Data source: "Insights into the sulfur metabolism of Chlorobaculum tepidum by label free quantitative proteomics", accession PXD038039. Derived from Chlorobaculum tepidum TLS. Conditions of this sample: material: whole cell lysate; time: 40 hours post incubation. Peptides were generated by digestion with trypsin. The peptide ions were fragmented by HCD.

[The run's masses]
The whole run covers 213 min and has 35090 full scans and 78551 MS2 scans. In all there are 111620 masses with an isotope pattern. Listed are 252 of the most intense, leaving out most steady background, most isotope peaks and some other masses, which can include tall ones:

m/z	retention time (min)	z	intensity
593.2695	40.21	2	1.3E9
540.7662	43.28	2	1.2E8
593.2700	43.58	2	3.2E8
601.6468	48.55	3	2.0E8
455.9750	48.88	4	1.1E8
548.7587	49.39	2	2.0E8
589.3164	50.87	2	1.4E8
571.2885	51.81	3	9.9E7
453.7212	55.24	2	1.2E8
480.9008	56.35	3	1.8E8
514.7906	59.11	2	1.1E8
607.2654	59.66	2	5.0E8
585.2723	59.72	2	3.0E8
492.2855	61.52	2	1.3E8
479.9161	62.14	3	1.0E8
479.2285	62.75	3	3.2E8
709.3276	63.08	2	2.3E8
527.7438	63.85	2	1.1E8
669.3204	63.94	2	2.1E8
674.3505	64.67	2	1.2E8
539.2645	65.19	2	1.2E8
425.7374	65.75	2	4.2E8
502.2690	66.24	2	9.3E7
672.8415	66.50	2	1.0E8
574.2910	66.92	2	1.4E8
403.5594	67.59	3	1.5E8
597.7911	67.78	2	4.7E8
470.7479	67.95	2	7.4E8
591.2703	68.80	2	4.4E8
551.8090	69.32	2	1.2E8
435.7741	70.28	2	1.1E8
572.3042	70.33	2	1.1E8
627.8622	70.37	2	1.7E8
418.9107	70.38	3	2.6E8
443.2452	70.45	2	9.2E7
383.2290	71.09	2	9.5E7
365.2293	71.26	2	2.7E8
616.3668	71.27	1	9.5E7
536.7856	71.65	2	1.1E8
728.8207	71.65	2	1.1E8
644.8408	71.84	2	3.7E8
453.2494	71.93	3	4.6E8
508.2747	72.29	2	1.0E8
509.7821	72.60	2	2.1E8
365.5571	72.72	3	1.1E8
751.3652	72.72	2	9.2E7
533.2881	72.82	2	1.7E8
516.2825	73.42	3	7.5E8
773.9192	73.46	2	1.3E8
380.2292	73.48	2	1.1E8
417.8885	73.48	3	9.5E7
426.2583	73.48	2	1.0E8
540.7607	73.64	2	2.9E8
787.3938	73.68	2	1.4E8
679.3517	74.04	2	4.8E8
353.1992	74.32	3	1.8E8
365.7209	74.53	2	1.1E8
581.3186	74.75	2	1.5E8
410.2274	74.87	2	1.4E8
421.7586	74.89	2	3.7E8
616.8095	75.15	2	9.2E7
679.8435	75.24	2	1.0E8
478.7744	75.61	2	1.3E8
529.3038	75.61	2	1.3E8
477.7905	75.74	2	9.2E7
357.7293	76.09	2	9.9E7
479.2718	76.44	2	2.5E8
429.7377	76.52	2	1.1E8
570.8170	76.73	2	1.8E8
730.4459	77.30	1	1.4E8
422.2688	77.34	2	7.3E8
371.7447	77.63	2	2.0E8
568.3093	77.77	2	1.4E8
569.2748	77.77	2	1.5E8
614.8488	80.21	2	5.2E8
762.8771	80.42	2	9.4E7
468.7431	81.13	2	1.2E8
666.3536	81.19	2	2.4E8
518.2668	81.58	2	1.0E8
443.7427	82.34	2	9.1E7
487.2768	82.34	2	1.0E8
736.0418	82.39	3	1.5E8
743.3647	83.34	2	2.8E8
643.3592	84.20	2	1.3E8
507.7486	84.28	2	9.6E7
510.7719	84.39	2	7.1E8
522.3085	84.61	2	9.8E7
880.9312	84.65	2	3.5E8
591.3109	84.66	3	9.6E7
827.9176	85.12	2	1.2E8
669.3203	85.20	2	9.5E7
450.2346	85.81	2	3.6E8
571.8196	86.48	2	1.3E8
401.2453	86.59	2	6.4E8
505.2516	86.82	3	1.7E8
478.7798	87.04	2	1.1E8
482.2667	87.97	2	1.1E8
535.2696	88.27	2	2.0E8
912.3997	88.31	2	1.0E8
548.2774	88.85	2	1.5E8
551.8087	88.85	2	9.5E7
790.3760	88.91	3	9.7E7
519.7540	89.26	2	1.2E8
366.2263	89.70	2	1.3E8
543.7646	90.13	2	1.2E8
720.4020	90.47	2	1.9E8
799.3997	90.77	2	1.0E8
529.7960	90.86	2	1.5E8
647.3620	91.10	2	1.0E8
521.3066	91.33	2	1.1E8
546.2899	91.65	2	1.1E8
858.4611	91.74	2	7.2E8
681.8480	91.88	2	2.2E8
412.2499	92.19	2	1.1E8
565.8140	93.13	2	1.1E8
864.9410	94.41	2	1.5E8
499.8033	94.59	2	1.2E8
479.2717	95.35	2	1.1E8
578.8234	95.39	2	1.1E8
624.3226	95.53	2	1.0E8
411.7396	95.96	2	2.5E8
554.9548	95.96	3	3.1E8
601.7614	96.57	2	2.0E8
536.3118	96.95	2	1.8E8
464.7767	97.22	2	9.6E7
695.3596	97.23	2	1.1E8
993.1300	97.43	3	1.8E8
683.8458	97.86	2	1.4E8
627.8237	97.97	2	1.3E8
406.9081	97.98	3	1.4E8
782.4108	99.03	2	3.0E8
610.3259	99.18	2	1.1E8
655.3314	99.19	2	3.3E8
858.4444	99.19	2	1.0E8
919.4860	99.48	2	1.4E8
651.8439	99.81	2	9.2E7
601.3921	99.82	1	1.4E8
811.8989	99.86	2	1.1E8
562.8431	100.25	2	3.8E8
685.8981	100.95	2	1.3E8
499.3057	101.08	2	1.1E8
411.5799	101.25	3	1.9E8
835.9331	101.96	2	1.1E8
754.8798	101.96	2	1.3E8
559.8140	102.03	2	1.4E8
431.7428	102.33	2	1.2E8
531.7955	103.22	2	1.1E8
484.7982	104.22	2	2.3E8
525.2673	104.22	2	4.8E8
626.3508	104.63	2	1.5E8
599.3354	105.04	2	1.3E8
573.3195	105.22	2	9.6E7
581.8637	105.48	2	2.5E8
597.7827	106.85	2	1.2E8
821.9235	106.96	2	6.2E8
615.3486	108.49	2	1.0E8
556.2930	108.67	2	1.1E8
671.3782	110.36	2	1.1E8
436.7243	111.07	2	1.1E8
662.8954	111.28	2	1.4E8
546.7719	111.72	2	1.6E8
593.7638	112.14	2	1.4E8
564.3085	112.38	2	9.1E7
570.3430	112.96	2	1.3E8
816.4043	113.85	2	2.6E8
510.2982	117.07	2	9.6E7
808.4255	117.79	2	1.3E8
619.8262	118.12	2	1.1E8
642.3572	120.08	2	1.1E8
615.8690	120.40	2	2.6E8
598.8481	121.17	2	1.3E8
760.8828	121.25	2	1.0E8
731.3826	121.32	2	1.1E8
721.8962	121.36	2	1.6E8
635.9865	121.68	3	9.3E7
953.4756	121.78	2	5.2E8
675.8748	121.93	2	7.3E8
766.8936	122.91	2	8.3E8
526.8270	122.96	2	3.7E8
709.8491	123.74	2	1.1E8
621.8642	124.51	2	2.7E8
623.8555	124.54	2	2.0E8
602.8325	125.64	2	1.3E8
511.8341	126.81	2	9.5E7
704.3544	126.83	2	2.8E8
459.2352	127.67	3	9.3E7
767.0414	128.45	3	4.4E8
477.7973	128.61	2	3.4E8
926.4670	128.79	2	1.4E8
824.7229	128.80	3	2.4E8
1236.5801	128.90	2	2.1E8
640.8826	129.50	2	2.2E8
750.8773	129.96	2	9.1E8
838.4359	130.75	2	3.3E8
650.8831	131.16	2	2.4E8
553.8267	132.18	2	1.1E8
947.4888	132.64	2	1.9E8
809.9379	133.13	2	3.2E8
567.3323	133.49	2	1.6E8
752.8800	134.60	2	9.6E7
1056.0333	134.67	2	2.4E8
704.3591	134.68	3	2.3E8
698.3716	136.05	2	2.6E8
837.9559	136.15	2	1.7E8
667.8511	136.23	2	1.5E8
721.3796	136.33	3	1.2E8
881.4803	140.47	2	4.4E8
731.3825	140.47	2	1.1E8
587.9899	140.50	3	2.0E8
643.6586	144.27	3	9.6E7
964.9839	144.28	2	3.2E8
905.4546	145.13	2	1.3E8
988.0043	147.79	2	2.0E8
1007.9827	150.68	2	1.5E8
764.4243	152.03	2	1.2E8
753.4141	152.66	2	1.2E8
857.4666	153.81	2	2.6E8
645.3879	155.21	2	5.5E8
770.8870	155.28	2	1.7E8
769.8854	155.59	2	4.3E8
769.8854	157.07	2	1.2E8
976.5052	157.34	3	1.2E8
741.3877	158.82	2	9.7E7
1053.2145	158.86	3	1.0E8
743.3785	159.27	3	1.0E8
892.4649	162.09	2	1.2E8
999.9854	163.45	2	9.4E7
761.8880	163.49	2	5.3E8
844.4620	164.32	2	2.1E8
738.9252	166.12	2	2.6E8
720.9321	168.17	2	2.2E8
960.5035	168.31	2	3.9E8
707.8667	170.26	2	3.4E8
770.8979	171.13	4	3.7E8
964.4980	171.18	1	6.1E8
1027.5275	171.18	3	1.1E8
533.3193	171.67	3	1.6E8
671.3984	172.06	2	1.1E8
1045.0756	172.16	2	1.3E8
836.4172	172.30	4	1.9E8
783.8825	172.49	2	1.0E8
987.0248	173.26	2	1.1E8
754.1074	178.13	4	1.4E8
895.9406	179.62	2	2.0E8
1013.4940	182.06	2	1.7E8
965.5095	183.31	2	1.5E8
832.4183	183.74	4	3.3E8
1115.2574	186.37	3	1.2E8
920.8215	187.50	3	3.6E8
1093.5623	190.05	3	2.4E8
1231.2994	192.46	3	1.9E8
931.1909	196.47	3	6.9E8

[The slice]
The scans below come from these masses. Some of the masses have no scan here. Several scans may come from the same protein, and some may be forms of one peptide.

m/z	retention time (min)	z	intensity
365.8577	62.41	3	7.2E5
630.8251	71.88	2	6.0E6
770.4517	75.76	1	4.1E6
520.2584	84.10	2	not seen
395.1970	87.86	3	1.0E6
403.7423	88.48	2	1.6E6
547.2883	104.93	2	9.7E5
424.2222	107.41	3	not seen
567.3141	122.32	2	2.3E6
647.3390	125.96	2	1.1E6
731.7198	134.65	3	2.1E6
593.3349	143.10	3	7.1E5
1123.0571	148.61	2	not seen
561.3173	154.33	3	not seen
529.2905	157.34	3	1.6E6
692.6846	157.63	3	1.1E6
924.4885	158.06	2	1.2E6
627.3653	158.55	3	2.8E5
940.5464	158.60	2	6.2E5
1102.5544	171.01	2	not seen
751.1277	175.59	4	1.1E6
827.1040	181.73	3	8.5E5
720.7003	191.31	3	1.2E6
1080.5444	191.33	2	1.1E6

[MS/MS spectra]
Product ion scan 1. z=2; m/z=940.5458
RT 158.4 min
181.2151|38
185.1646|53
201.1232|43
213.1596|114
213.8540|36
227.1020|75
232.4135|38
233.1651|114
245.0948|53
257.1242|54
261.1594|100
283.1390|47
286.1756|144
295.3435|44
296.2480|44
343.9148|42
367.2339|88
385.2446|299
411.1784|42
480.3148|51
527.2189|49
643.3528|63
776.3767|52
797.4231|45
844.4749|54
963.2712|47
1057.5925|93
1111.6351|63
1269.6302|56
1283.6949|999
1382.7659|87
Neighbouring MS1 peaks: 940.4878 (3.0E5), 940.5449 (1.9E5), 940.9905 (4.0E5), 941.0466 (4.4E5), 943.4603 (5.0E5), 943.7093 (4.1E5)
Peak identities: y12 1283.6949 | b4 385.2446 | b3 286.1756 | internal IV 213.1596 | y10 1057.5925 | b4-H2O 367.2339 | y13 1382.7659 | internal PE 227.1020 | y6 643.3528 | internal IV-CO 185.1646 | b5-H2O 480.3148 | internal IS 201.1232
Candidate peptides:
1. TAIVLVPEISLTPQTAAR, probability 90%
Source protein: Replication restart protein PriA (priA, Q8KD67)

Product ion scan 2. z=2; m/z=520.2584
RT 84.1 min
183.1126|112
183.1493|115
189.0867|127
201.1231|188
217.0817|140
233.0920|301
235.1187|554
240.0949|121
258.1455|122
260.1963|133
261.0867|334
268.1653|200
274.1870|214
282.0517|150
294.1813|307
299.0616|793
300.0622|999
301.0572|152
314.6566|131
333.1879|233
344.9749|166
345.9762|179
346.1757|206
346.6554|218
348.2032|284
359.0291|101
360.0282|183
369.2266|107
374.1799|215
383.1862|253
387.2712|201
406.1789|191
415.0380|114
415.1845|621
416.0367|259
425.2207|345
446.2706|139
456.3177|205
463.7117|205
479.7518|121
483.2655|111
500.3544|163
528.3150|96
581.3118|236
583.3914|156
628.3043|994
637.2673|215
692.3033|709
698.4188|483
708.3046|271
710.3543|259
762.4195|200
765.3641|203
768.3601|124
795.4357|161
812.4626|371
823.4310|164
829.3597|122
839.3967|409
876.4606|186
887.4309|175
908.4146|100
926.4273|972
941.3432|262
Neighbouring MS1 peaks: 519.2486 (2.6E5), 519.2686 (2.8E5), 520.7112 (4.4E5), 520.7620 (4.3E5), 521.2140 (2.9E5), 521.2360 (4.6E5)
Peak identities: y8 926.4273 | y7 839.3967 | y3 425.2207 | y2 294.1813 | y6 710.3543 | y5 581.3118 | b2 201.1231 | b2-H2O 183.1126 | y8-H2O 908.4146
Candidate peptides:
1. ISEEGVMFK, probability 99%
Source protein: Queuine tRNA-ribosyltransferase (tgt, Q8KCL8)

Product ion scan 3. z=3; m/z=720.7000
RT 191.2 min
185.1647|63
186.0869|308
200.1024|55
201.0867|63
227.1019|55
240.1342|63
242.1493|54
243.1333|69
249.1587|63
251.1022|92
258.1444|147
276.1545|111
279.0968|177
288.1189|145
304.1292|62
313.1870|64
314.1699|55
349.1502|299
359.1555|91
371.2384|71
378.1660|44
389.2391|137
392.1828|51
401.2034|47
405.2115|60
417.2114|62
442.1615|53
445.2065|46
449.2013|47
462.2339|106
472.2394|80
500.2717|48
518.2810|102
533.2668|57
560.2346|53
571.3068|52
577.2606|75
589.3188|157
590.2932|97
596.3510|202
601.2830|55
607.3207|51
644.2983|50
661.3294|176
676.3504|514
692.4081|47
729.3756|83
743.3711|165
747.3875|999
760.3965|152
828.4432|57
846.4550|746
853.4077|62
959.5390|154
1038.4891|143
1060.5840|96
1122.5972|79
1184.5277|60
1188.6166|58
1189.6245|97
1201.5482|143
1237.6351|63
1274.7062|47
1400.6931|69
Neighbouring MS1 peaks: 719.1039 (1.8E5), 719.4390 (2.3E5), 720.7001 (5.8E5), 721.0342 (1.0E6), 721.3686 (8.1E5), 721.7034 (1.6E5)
Peak identities: y7 747.3875 | y8 846.4550 | y6 676.3504 | b2 186.0869 | b3 349.1502 | internal YD 279.0968 | b6 661.3294 | b7-NH3 743.3711 | y5 589.3188 | y9 959.5390 | b7 760.3965 | y2-H2O 258.1444 | internal SAE 288.1189 | b10 1201.5482 | b9 1038.4891 | y3 389.2391 | y2 276.1545 | b4 462.2339 | y4 518.2810 | b5 590.2932 | internal YD-CO 251.1022 | internal ASAE 359.1555 | y7-H2O 729.3756 | y10 1122.5972 | y12 1400.6931 | internal EL 243.1333 | internal LQA 313.1870 | internal AE 201.0867 | y11 1237.6351 | b10-NH3 1184.5277 | internal YLQ 405.2115 | y8-H2O 828.4432 | internal QA 200.1024 | internal AEL 314.1699 | internal LQ 242.1493 | internal YDY 442.1615 | y5-H2O 571.3068 | internal DYL 392.1828 | b6-NH3 644.2983 | y4-H2O 500.2717 | internal SAEL 401.2034 | internal AVYD 449.2013 | b4-NH3 445.2065 | internal VYD 378.1660
Candidate peptides:
1. ANYLQAVYDYLVASAELEK, probability 99%
Source protein: Outer membrane efflux protein, putative (CT0758, Q8KED1)

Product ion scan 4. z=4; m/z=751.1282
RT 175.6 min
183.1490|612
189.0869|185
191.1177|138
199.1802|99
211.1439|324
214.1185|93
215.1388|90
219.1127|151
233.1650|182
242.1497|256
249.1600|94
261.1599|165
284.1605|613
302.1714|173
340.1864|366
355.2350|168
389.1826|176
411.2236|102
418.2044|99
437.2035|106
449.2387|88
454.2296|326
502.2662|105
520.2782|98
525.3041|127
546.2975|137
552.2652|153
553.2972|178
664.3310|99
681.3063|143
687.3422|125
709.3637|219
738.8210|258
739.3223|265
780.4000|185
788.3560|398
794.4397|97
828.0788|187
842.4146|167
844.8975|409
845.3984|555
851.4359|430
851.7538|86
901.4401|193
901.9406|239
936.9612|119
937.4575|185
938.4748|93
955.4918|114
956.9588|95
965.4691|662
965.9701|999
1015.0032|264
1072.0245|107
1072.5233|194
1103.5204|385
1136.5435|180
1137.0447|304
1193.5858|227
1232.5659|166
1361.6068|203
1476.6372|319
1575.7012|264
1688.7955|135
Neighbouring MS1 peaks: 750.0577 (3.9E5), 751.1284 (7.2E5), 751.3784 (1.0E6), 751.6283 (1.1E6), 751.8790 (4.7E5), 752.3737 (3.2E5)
Peak identities: y17^2+ isotope 965.9701 | y17^2+ 965.4691 | b3-H2O 284.1605 | internal PL-CO 183.1490 | y14^2+ isotope 845.3984 | y7 851.4359 | y14^2+ 844.8975 | y13^2+ 788.3560 | y9 1103.5204 | internal PLE 340.1864 | internal PLEN 454.2296 | internal PL 211.1439 | y12 1476.6372 | y20^2+ isotope 1137.0447 | y12^2+ isotope 739.3223 | y13 1575.7012 | y18^2+ 1015.0032 | y12^2+ 738.8210 | internal GAI 242.1497 | y15^2+ isotope 901.9406 | y5 709.3637 | y11 1361.6068 | y19^2+ isotope 1072.5233 | y15^2+ 901.4401 | y22^3+ 828.0788 | y6 780.4000 | b2 189.0869 | y16^2+ isotope 937.4575 | internal IF-CO 233.1650 | y20^2+ 1136.5435 | internal PLENV 553.2972 | b3 302.1714 | internal GAII 355.2350 | y10 1232.5659 | internal IF 261.1599 | y9^2+ 552.2652 | internal FA 219.1127 | y11^2+ 681.3063 | internal FA-CO 191.1177 | y4 546.2975 | y14 1688.7955 | y16^2+ 936.9612 | b9-H2O 955.4918 | y19^2+ 1072.0245 | b5-H2O 502.2662 | internal APLE 411.2236 | y3 418.2044 | b5 520.2782 | y17-NH3^2+ 956.9588 | y25^3+ 938.4748 | internal NV 214.1185 | internal TI 215.1388 | b4 449.2387 | y23^3+ 851.7538
Candidate peptides:
1. STIFAPLENVGAIIVDEEHDAAYKQDR, probability 99%
Source protein: Replication restart protein PriA (priA, Q8KD67)

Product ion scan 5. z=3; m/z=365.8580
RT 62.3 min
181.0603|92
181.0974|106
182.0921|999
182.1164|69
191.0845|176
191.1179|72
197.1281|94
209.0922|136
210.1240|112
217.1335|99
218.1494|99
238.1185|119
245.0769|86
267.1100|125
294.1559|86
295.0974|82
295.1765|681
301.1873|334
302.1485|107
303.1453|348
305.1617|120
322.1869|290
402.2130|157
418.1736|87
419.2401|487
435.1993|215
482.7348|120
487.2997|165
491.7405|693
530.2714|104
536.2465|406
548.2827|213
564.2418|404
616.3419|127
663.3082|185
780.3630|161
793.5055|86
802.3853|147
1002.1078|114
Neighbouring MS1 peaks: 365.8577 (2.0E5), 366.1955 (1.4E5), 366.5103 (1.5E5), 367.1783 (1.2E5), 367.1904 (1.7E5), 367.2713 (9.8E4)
Peak identities: y7^2+ 491.7405 | y3 419.2401 | internal YRDE 564.2418 | y2 322.1869 | internal YRD 435.1993 | b4 548.2827 | y5 663.3082 | y3-NH3 402.2130 | y6-NH3 802.3853 | y7-H2O^2+ 482.7348 | y2-NH3 305.1617 | y3^2+ 210.1240 | b4-H2O 530.2714 | b3^2+ 217.1335
Candidate peptides:
1. IYRDEPFR, probability 99%
Source protein: Replication restart protein PriA (priA, Q8KD67)

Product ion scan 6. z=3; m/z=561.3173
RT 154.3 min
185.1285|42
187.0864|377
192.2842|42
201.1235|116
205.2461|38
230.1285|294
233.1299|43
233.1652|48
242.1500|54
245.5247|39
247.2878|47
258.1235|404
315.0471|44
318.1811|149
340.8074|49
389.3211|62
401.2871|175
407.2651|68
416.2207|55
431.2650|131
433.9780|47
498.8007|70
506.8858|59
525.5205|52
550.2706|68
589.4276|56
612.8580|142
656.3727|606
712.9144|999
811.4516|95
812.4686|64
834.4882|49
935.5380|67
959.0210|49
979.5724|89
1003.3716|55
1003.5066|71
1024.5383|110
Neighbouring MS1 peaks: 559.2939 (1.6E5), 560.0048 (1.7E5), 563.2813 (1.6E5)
Peak identities: y12^2+ 712.9144 | y11^2+ 656.3727 | b2 258.1235 | a2 230.1285 | y3 401.2871 | y10^2+ 612.8580 | internal LS 201.1235 | y8-NH3 979.5724 | y8^2+ 498.8007
Candidate peptides:
1. AWLSVENLRPDLIR, probability 90%
Source protein: Outer membrane efflux protein, putative (CT0758, Q8KED1)

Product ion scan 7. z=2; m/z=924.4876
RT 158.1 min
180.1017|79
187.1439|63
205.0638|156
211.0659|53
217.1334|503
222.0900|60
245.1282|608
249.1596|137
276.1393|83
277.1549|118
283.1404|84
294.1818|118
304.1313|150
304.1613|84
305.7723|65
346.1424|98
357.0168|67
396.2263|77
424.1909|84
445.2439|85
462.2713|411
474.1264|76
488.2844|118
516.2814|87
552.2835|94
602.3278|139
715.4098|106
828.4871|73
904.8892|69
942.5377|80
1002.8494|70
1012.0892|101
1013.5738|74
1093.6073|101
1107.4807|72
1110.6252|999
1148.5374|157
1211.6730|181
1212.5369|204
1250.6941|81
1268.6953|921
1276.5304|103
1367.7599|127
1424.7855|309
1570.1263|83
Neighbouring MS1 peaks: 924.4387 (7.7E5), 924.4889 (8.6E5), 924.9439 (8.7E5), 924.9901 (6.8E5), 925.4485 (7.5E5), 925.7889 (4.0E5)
Peak identities: y10 1110.6252 | y12 1268.6953 | y14 1424.7855 | y11 1211.6730 | internal M(ox)G 205.0638 | internal M(ox)GV 304.1313 | y5 602.3278 | a2 249.1596 | y13 1367.7599 | y4 488.2844 | b2 277.1549 | y6 715.4098 | y10-NH3 1093.6073 | b5-CH4SO 516.2814 | y2 304.1613 | internal PAN 283.1404 | b3 424.1909 | y12-H2O 1250.6941 | y8 942.5377 | internal PANI 396.2263 | y9 1013.5738 | y7 828.4871
Candidate peptides:
1. YLM(ox)GVGTPANILNAIER, probability 99%
Source protein: Queuine tRNA-ribosyltransferase (tgt, Q8KCL8)

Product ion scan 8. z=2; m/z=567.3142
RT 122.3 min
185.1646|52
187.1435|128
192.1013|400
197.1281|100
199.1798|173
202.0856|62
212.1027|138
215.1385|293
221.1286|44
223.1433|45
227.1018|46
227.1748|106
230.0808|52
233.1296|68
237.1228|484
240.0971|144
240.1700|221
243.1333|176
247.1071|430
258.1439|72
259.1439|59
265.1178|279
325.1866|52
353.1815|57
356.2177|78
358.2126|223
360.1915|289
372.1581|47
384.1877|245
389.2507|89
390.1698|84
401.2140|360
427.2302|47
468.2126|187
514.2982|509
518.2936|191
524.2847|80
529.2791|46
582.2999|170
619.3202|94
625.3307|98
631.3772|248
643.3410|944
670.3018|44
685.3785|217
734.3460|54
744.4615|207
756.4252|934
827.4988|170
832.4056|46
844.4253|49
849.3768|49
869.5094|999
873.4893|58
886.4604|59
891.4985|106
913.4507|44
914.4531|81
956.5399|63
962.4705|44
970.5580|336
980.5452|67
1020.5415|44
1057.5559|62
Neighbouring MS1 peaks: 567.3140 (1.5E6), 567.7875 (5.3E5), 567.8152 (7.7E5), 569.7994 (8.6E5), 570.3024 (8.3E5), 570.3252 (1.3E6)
Peak identities: y7 869.5094 | y5 643.3410 | y6 756.4252 | y4 514.2982 | a2 237.1228 | b2-H2O 247.1071 | y3 401.2140 | y8 970.5580 | internal TL 215.1385 | b3-H2O 360.1915 | b2 265.1178 | y3-NH3 384.1877 | internal LL-CO 199.1798 | internal TL-CO 187.1435 | internal LL 227.1748 | internal TL-H2O 197.1281 | y5-H2O 625.3307 | internal LLE 356.2177 | internal PE 227.1018
Candidate peptides:
1. YTLLELPER, probability 99%
Source protein: Replication restart protein PriA (priA, Q8KD67)
Likely co-fragmented peptide: LEM(ox)LLETLR, charge 2, m/z 567.32; its peaks: b2 243.1333 | y3 389.2507 | b3 390.1698 | y4 518.2936 | y5 631.3772 | y6 744.4615 | y7 891.4985 | y8 1020.5415

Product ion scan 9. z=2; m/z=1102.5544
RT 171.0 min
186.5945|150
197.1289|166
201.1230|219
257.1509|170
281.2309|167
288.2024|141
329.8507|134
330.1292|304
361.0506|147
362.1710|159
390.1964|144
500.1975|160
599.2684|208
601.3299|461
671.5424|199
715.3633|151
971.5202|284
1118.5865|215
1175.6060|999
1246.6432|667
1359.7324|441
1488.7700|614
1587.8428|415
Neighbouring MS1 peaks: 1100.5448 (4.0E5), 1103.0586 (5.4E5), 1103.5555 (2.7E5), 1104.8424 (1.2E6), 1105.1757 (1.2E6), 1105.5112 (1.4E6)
Peak identities: y10 1175.6060 | y11 1246.6432 | y13 1488.7700 | y5 601.3299 | y12 1359.7324 | y14 1587.8428 | internal VDD 330.1292 | y8 971.5202 | internal TV 201.1230 | y9 1118.5865 | b6-H2O 599.2684 | b5-H2O 500.1975 | y2 288.2024
Candidate peptides:
1. STVDDVVELAGFQLESPELR, probability 90%
Source protein: Replication restart protein PriA (priA, Q8KD67)

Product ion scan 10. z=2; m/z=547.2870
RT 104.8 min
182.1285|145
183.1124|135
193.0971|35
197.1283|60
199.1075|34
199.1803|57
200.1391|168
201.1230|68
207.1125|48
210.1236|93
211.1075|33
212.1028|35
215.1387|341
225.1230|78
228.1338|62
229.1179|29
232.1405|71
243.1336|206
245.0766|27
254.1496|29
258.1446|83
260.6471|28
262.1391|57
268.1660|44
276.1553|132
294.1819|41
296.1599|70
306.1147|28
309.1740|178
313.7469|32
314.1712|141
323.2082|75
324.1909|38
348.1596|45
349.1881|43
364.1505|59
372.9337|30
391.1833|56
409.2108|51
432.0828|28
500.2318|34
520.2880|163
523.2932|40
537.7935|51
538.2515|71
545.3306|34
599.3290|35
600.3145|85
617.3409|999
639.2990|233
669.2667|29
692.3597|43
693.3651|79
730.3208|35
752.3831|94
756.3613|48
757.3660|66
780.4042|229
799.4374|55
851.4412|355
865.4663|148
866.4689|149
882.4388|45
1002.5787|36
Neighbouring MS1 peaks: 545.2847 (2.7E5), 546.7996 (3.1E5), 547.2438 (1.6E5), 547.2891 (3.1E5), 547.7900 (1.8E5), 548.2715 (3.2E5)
Peak identities: y5 617.3409 | y7 851.4412 | a2 215.1387 | y6 780.4042 | b2 243.1336 | y5^2+ 309.1740 | y4 520.2880 | b3 314.1712 | y5-NH3 600.3145 | b2-H2O 225.1230 | b3-H2O 296.1599 | y5-H2O 599.3290 | y4^2+ 260.6471
Candidate peptides:
1. ELAYPPFTR, probability 99%
Source protein: Replication restart protein PriA (priA, Q8KD67)
Likely co-fragmented peptide: QVLITFDEK, charge 2, m/z 546.80; its peaks: b2 228.1338 | y2 276.1553 | y3 391.1833 | y4 538.2515 | y5 639.2990 | y6 752.3831 | y7 865.4663

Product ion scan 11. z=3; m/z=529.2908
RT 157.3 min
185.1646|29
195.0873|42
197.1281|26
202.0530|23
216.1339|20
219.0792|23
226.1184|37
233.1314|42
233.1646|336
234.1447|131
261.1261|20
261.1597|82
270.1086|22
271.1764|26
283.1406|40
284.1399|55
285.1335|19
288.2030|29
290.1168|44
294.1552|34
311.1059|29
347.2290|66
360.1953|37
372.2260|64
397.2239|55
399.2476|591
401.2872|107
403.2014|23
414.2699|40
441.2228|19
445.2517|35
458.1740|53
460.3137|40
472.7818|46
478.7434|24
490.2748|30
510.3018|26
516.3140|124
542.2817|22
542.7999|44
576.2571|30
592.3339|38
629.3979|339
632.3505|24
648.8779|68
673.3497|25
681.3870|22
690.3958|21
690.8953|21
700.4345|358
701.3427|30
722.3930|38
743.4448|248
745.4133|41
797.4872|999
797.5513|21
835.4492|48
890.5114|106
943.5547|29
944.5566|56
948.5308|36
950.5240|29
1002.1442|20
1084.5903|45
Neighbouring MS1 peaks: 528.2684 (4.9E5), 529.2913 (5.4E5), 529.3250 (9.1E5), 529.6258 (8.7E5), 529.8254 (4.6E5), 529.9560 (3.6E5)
Peak identities: y6 743.4448 | y2 234.1447 | y7 890.5114 | y11^2+ 648.8779 | y3 347.2290 | y6^2+ 372.2260 | y9 1084.5903 | y9^2+ 542.7999 | b3 290.1168 | y4 460.3137 | y12^2+ 722.3930 | y10^2+ 592.3339 | b3-CH4SO 226.1184 | b7-CH4SO 632.3505 | b4 403.2014 | y12-CH4SO^2+ isotope 690.8953 | y12-CH4SO^2+ 690.3958 | y2-H2O 216.1339
Candidate peptides:
1. AAM(ox)LVGHFPWLLSK, probability 99%
Source protein: Pentapeptide repeat family protein (CT0572, Q8KEW0)
Likely co-fragmented peptide: IFPAIDILR, charge 2, m/z 529.32; its peaks: b2 261.1597 | y2 288.2030 | y3 401.2872 | y4 516.3140 | y5 629.3979 | y6 700.4345 | y7 797.4872 | y8 944.5566

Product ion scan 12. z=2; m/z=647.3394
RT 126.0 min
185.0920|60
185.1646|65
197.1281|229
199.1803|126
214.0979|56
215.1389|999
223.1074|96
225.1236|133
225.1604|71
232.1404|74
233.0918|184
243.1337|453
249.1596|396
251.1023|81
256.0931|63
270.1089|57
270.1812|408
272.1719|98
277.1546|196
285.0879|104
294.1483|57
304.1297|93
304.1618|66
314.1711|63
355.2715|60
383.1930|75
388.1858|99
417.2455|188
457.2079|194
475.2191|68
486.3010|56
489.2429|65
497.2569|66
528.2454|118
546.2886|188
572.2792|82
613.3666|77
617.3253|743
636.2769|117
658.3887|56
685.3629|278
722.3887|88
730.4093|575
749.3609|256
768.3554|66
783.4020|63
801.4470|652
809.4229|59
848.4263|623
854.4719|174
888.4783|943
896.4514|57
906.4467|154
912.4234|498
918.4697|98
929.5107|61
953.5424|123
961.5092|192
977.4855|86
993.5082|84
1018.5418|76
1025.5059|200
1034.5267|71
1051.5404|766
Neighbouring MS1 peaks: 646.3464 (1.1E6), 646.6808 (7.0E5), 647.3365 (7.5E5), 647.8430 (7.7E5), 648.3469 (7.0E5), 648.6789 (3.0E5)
Peak identities: a2 215.1389 | y8 888.4783 | y9 1051.5404 | y5 617.3253 | y7 801.4470 | y6 730.4093 | b2 243.1337 | internal LY-CO 249.1596 | internal LY 277.1546 | y3 417.2455 | y4 546.2886 | internal YS-H2O 233.0918 | b2-H2O 225.1236 | b3-H2O 388.1858 | internal YS-CO 223.1074 | internal YS 251.1023 | b4-H2O 475.2191 | y2 304.1618 | internal IAE 314.1711
Candidate peptides:
1. ELYSAIAELER, probability 99%
Source protein: Replication restart protein PriA (priA, Q8KD67)

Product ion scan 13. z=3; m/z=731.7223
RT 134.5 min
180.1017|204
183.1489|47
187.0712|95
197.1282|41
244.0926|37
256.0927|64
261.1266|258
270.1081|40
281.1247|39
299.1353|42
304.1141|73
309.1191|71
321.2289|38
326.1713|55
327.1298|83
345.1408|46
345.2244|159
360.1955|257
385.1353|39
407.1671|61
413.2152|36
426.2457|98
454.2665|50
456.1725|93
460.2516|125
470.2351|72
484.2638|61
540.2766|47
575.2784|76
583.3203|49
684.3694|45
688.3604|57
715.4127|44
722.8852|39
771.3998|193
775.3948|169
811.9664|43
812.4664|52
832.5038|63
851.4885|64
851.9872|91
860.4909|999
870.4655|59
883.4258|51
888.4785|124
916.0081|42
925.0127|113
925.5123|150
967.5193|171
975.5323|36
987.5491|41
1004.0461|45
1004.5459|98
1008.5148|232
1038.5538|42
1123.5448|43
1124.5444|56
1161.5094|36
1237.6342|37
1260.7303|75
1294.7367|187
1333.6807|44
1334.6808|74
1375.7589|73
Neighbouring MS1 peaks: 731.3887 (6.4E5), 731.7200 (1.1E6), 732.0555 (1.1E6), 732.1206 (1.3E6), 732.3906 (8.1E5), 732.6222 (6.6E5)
Peak identities: y16^2+ 860.4909 | y12 1294.7367 | y7 775.3948 | y3 345.2244 | y17^2+ isotope 925.5123 | y4 460.2516 | y8 888.4785 | y17^2+ 925.0127 | y19^2+ isotope 1004.5459 | internal PTAR 426.2457 | b2 187.0712 | b5-H2O 456.1725 | y16-H2O^2+ isotope 851.9872 | b4-H2O 327.1298 | y5 575.2784 | y16-H2O^2+ 851.4885 | y8-H2O 870.4655 | y6 688.3604 | y15^2+ isotope 812.4664 | b4 345.1408 | y19^2+ 1004.0461 | y15^2+ 811.9664 | y17-H2O^2+ 916.0081 | y9 987.5491 | b3 244.0926 | y18^2+ 975.5323
Candidate peptides:
1. ADGTEPTARPPLVISLDDAVR, probability 99%
Source protein: Outer membrane efflux protein, putative (CT0758, Q8KED1)

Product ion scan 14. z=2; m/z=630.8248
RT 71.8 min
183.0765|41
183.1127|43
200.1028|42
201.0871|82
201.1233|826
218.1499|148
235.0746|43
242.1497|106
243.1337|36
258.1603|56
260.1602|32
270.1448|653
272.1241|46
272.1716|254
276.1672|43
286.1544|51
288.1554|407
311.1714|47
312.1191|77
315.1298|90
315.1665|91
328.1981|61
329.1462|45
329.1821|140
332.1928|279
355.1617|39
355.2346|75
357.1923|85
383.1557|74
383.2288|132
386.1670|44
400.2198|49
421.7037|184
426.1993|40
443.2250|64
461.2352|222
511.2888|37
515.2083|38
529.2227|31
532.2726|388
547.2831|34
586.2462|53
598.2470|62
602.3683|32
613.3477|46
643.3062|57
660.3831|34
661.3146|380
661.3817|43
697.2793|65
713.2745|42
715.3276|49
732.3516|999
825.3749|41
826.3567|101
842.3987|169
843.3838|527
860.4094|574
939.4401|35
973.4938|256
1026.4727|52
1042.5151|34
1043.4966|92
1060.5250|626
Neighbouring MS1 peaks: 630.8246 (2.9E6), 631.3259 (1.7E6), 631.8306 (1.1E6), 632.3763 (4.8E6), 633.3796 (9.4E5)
Peak identities: y7 732.3516 | b2 201.1233 | b3-H2O 270.1448 | y10 1060.5250 | y8 860.4094 | y8-NH3 843.3838 | b3 288.1554 | y5 532.2726 | y6 661.3146 | y3 332.1928 | y9 973.4938 | y4 461.2352 | y8-H2O^2+ 421.7037 | y8-H2O 842.3987 | y2 218.1499 | internal SLQ 329.1821 | b4-H2O 383.2288 | internal LQ 242.1497 | b10 1043.4966 | y3-NH3 315.1665 | internal AEN 315.1298 | internal AE 201.0871 | y4-H2O 443.2250 | y6-H2O 643.3062 | b10-NH3 1026.4727 | y7-NH3 715.3276 | internal SLQA 400.2198 | internal SLQ-H2O 311.1714 | internal AEA 272.1241 | internal QAE 329.1462 | internal AENA 386.1670 | b2-H2O 183.1127 | internal QA 200.1028 | internal AE-H2O 183.0765 | b5-H2O 511.2888 | y10-H2O 1042.5151 | a3 260.1602
Candidate peptides:
1. SLSLQAEAENAK, probability 99%
Source protein: Outer membrane efflux protein, putative (CT0758, Q8KED1)

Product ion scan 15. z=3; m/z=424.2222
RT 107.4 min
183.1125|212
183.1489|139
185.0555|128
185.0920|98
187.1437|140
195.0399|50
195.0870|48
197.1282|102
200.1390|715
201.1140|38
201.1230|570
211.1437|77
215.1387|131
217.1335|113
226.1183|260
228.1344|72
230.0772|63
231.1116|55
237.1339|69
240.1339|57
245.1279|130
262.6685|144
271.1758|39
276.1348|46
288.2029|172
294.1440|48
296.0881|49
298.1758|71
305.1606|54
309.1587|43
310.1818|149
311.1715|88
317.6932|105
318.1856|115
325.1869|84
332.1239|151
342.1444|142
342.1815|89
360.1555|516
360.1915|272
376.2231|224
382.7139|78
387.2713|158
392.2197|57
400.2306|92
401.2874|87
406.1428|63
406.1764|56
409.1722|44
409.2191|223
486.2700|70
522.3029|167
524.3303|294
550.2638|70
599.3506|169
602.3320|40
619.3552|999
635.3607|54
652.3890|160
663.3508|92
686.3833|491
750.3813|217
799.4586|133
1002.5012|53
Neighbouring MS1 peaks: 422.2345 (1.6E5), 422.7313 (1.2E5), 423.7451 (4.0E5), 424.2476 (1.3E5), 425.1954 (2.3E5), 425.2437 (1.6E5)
Peak identities: y4 524.3303 | y2 288.2029 | y5 652.3890 | y3 387.2713 | y4^2+ 262.6685 | y6 799.4586 | y5-NH3^2+ 318.1856 | y6^2+ 400.2306 | b2 230.0772 | y5-NH3 635.3607 | y2-NH3 271.1758
Candidate peptides:
1. DNELFQHVIR, probability 90%
Source protein: Replication restart protein PriA (priA, Q8KD67)

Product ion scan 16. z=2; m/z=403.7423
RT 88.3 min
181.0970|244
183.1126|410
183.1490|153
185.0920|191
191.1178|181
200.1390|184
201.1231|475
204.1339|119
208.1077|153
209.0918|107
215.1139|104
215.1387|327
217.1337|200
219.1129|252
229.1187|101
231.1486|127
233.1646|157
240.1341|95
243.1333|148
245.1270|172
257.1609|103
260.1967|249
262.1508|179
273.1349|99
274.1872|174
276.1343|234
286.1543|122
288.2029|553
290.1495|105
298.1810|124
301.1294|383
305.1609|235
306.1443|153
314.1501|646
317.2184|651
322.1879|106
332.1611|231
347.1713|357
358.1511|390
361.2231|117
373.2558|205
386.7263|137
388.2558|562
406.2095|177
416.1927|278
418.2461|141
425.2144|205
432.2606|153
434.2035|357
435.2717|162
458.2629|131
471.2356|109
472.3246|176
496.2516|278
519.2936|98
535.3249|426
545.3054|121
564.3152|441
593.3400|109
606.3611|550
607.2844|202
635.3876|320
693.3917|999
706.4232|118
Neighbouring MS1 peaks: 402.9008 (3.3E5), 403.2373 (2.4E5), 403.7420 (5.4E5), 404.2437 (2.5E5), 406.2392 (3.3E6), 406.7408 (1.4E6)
Peak identities: y7 693.3917 | y3 317.2184 | y4 388.2558 | y6 606.3611 | b2 201.1231 | y5 535.3249 | b2-H2O 183.1126 | internal AFAG 347.1713 | y2 260.1967 | internal FAG 276.1343 | internal SAF 306.1443 | internal AFA 290.1495
Candidate peptides:
1. LSAFAGIK, probability 99%
Source protein: Outer membrane efflux protein, putative (CT0758, Q8KED1)

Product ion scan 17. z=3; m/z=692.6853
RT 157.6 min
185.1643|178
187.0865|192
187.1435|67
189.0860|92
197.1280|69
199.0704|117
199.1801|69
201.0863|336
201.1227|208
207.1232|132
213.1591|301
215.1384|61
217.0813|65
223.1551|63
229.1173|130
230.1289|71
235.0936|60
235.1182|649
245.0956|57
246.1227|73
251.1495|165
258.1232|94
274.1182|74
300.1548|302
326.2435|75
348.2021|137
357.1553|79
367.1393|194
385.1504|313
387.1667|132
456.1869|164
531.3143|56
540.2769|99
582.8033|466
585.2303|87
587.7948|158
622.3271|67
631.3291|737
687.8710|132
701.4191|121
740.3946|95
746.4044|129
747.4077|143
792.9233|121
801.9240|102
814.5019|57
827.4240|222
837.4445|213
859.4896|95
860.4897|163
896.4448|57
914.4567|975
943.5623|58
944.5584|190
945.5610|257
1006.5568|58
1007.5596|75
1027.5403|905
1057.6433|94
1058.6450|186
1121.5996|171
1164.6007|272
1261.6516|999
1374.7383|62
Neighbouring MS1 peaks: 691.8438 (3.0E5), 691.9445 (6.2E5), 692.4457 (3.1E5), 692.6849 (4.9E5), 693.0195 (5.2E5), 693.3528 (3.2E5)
Peak identities: y11 1261.6516 | y8 914.4567 | y9 1027.5403 | y11^2+ 631.3291 | internal PH 235.1182 | y10^2+ 582.8033 | internal AE 201.0863 | b3-H2O 385.1504 | internal AEV 300.1548 | internal VL 213.1591 | y10 1164.6007 | y7 827.4240 | y15^2+ 837.4445 | internal LS 201.1227 | internal VL-CO 185.1643 | internal HL 251.1495 | b4-H2O 456.1869 | internal LPH 348.2021 | internal WAE 387.1667 | internal PH-CO 207.1232 | y12^2+ 687.8710 | internal EV 229.1173 | y14-H2O^2+ 792.9233 | b2-H2O 199.0704 | y14^2+ 801.9240 | y4 540.2769 | y6 740.3946 | internal WA 258.1232 | a2 189.0860 | b5-H2O 585.2303 | internal SW 274.1182 | internal SW-CO 246.1227 | internal WA-CO 230.1289 | internal LT-H2O 197.1280 | internal LT-CO 187.1435 | y11-H2O^2+ 622.3271 | b2 217.0813 | internal HL-CO 223.1551 | y12 1374.7383 | internal LT 215.1384 | y8-H2O 896.4448
Candidate peptides:
1. ESWAEVLPHLSSSLTYTR, probability 99%
Source protein: Outer membrane efflux protein, putative (CT0758, Q8KED1)

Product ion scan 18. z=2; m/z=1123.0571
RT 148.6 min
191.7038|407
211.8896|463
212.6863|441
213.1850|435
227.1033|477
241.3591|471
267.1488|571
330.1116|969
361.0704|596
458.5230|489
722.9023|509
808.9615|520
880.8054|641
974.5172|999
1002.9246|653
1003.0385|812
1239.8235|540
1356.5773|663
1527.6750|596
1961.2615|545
Peak identities: no ion series assigned
Candidate peptides: unidentified

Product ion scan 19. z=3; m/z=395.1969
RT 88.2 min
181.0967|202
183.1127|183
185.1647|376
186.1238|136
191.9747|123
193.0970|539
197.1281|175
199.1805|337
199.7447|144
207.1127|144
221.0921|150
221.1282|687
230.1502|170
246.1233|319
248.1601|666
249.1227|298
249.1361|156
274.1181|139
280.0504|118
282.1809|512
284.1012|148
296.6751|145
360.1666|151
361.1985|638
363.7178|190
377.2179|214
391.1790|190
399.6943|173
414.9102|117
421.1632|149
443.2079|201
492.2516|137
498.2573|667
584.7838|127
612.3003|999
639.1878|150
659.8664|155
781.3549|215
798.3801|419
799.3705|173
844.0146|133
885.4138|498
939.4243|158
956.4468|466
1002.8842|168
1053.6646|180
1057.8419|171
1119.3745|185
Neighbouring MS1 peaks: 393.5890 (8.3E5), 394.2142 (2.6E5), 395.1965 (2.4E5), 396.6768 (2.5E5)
Peak identities: y4 612.3003 | y3 498.2573 | y2 361.1985 | y6 885.4138 | y7 956.4468 | y5 798.3801 | y5-NH3 781.3549 | y6^2+ 443.2079 | y5-NH3^2+ 391.1790 | y5^2+ 399.6943 | y7-NH3 939.4243
Candidate peptides:
1. AGVASWNHWR, probability 99%
Source protein: Pentapeptide repeat family protein (CT0572, Q8KEW0)

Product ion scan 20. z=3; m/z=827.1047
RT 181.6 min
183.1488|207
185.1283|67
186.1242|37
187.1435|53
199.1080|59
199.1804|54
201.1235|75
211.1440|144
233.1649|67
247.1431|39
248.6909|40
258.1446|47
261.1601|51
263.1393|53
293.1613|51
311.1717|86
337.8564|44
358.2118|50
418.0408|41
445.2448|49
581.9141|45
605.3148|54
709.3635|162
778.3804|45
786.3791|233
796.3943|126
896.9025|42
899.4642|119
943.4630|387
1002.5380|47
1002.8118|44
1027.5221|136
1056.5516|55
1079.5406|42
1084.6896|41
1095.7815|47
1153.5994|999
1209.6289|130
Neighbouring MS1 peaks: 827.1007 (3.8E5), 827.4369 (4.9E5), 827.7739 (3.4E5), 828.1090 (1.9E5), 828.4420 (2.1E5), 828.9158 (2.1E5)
Peak identities: y11 1153.5994 | y9 943.4630 | b8 786.3791 | internal PI-CO 183.1488 | y7 709.3635 | internal PI 211.1440 | b10 1027.5221 | b12-H2O 1209.6289 | y8 796.3943 | b9 899.4642 | internal LS 201.1235 | internal IF-CO 233.1649 | y10 1056.5516 | internal IF 261.1601 | internal PIF 358.2118 | internal PIFS 445.2448 | y8-H2O 778.3804
Candidate peptides:
1. WPVSSTAGLQLSVPIFSGFATSAR, probability 90%
Source protein: Outer membrane efflux protein, putative (CT0758, Q8KED1)

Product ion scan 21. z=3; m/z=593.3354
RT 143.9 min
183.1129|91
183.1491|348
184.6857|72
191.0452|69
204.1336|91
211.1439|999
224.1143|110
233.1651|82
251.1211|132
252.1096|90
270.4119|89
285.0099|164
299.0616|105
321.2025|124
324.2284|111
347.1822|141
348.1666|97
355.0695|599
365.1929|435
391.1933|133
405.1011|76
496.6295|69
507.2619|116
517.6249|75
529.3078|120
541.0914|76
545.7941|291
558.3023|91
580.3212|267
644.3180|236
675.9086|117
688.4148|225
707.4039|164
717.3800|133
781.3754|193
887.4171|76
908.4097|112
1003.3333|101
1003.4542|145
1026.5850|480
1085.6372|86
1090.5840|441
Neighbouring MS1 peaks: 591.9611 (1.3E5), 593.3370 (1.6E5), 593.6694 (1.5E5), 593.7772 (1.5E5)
Peak identities: no ion series assigned
Candidate peptides: not identified

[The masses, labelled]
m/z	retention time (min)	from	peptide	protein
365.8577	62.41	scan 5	IYRDEPFR	priA
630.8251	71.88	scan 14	SLSLQAEAENAK	Outer membrane efflux protein, putative (Q8KED1)
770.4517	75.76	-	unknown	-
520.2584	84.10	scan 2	ISEEGVMFK	tgt
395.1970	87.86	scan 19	AGVASWNHWR	Pentapeptide repeat family protein (Q8KEW0)
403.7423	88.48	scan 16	LSAFAGIK	Outer membrane efflux protein, putative (Q8KED1)
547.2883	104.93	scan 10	ELAYPPFTR	priA
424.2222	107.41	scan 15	DNELFQHVIR	priA
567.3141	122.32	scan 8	YTLLELPER	priA
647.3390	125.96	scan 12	ELYSAIAELER	priA
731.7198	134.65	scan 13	ADGTEPTARPPLVISLDDAVR	Outer membrane efflux protein, putative (Q8KED1)
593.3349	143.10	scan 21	unknown	-
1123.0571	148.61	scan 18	unknown	-
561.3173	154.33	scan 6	AWLSVENLRPDLIR	Outer membrane efflux protein, putative (Q8KED1)
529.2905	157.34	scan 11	AAM(ox)LVGHFPWLLSK	Pentapeptide repeat family protein (Q8KEW0)
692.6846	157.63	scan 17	ESWAEVLPHLSSSLTYTR	Outer membrane efflux protein, putative (Q8KED1)
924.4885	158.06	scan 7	YLM(ox)GVGTPANILNAIER	tgt
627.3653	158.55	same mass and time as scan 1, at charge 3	TAIVLVPEISLTPQTAAR	priA
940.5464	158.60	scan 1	TAIVLVPEISLTPQTAAR	priA
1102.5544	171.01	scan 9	STVDDVVELAGFQLESPELR	priA
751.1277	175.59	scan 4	STIFAPLENVGAIIVDEEHDAAYKQDR	priA
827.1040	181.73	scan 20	WPVSSTAGLQLSVPIFSGFATSAR	Outer membrane efflux protein, putative (Q8KED1)
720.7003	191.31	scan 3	ANYLQAVYDYLVASAELEK	Outer membrane efflux protein, putative (Q8KED1)
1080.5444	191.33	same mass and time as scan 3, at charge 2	ANYLQAVYDYLVASAELEK	Outer membrane efflux protein, putative (Q8KED1)

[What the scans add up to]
- Scans 1, 4, 5, 8, 9, 10, 12 and 15: 8 peptides of Replication restart protein PriA (priA, Q8KD67). These scans cover residues 12-19, 111-130, 163-173, 325-342, 383-409, 450-458, 681-690 and 706-714 of its 811 residues.
- Scans 2 and 7: 2 peptides of Queuine tRNA-ribosyltransferase (tgt, Q8KCL8). These scans cover residues 106-114 and 248-264 of its 377 residues.
- Scans 3, 6, 13, 14, 16, 17 and 20: 7 peptides of Outer membrane efflux protein, putative (CT0758, Q8KED1). These scans cover residues 43-63, 88-105, 149-156, 228-241, 298-309, 344-367 and 450-468 of its 480 residues.
- Scans 11 and 19: 2 peptides of Pentapeptide repeat family protein (CT0572, Q8KEW0). These scans cover residues 12-21 and 220-233 of its 359 residues.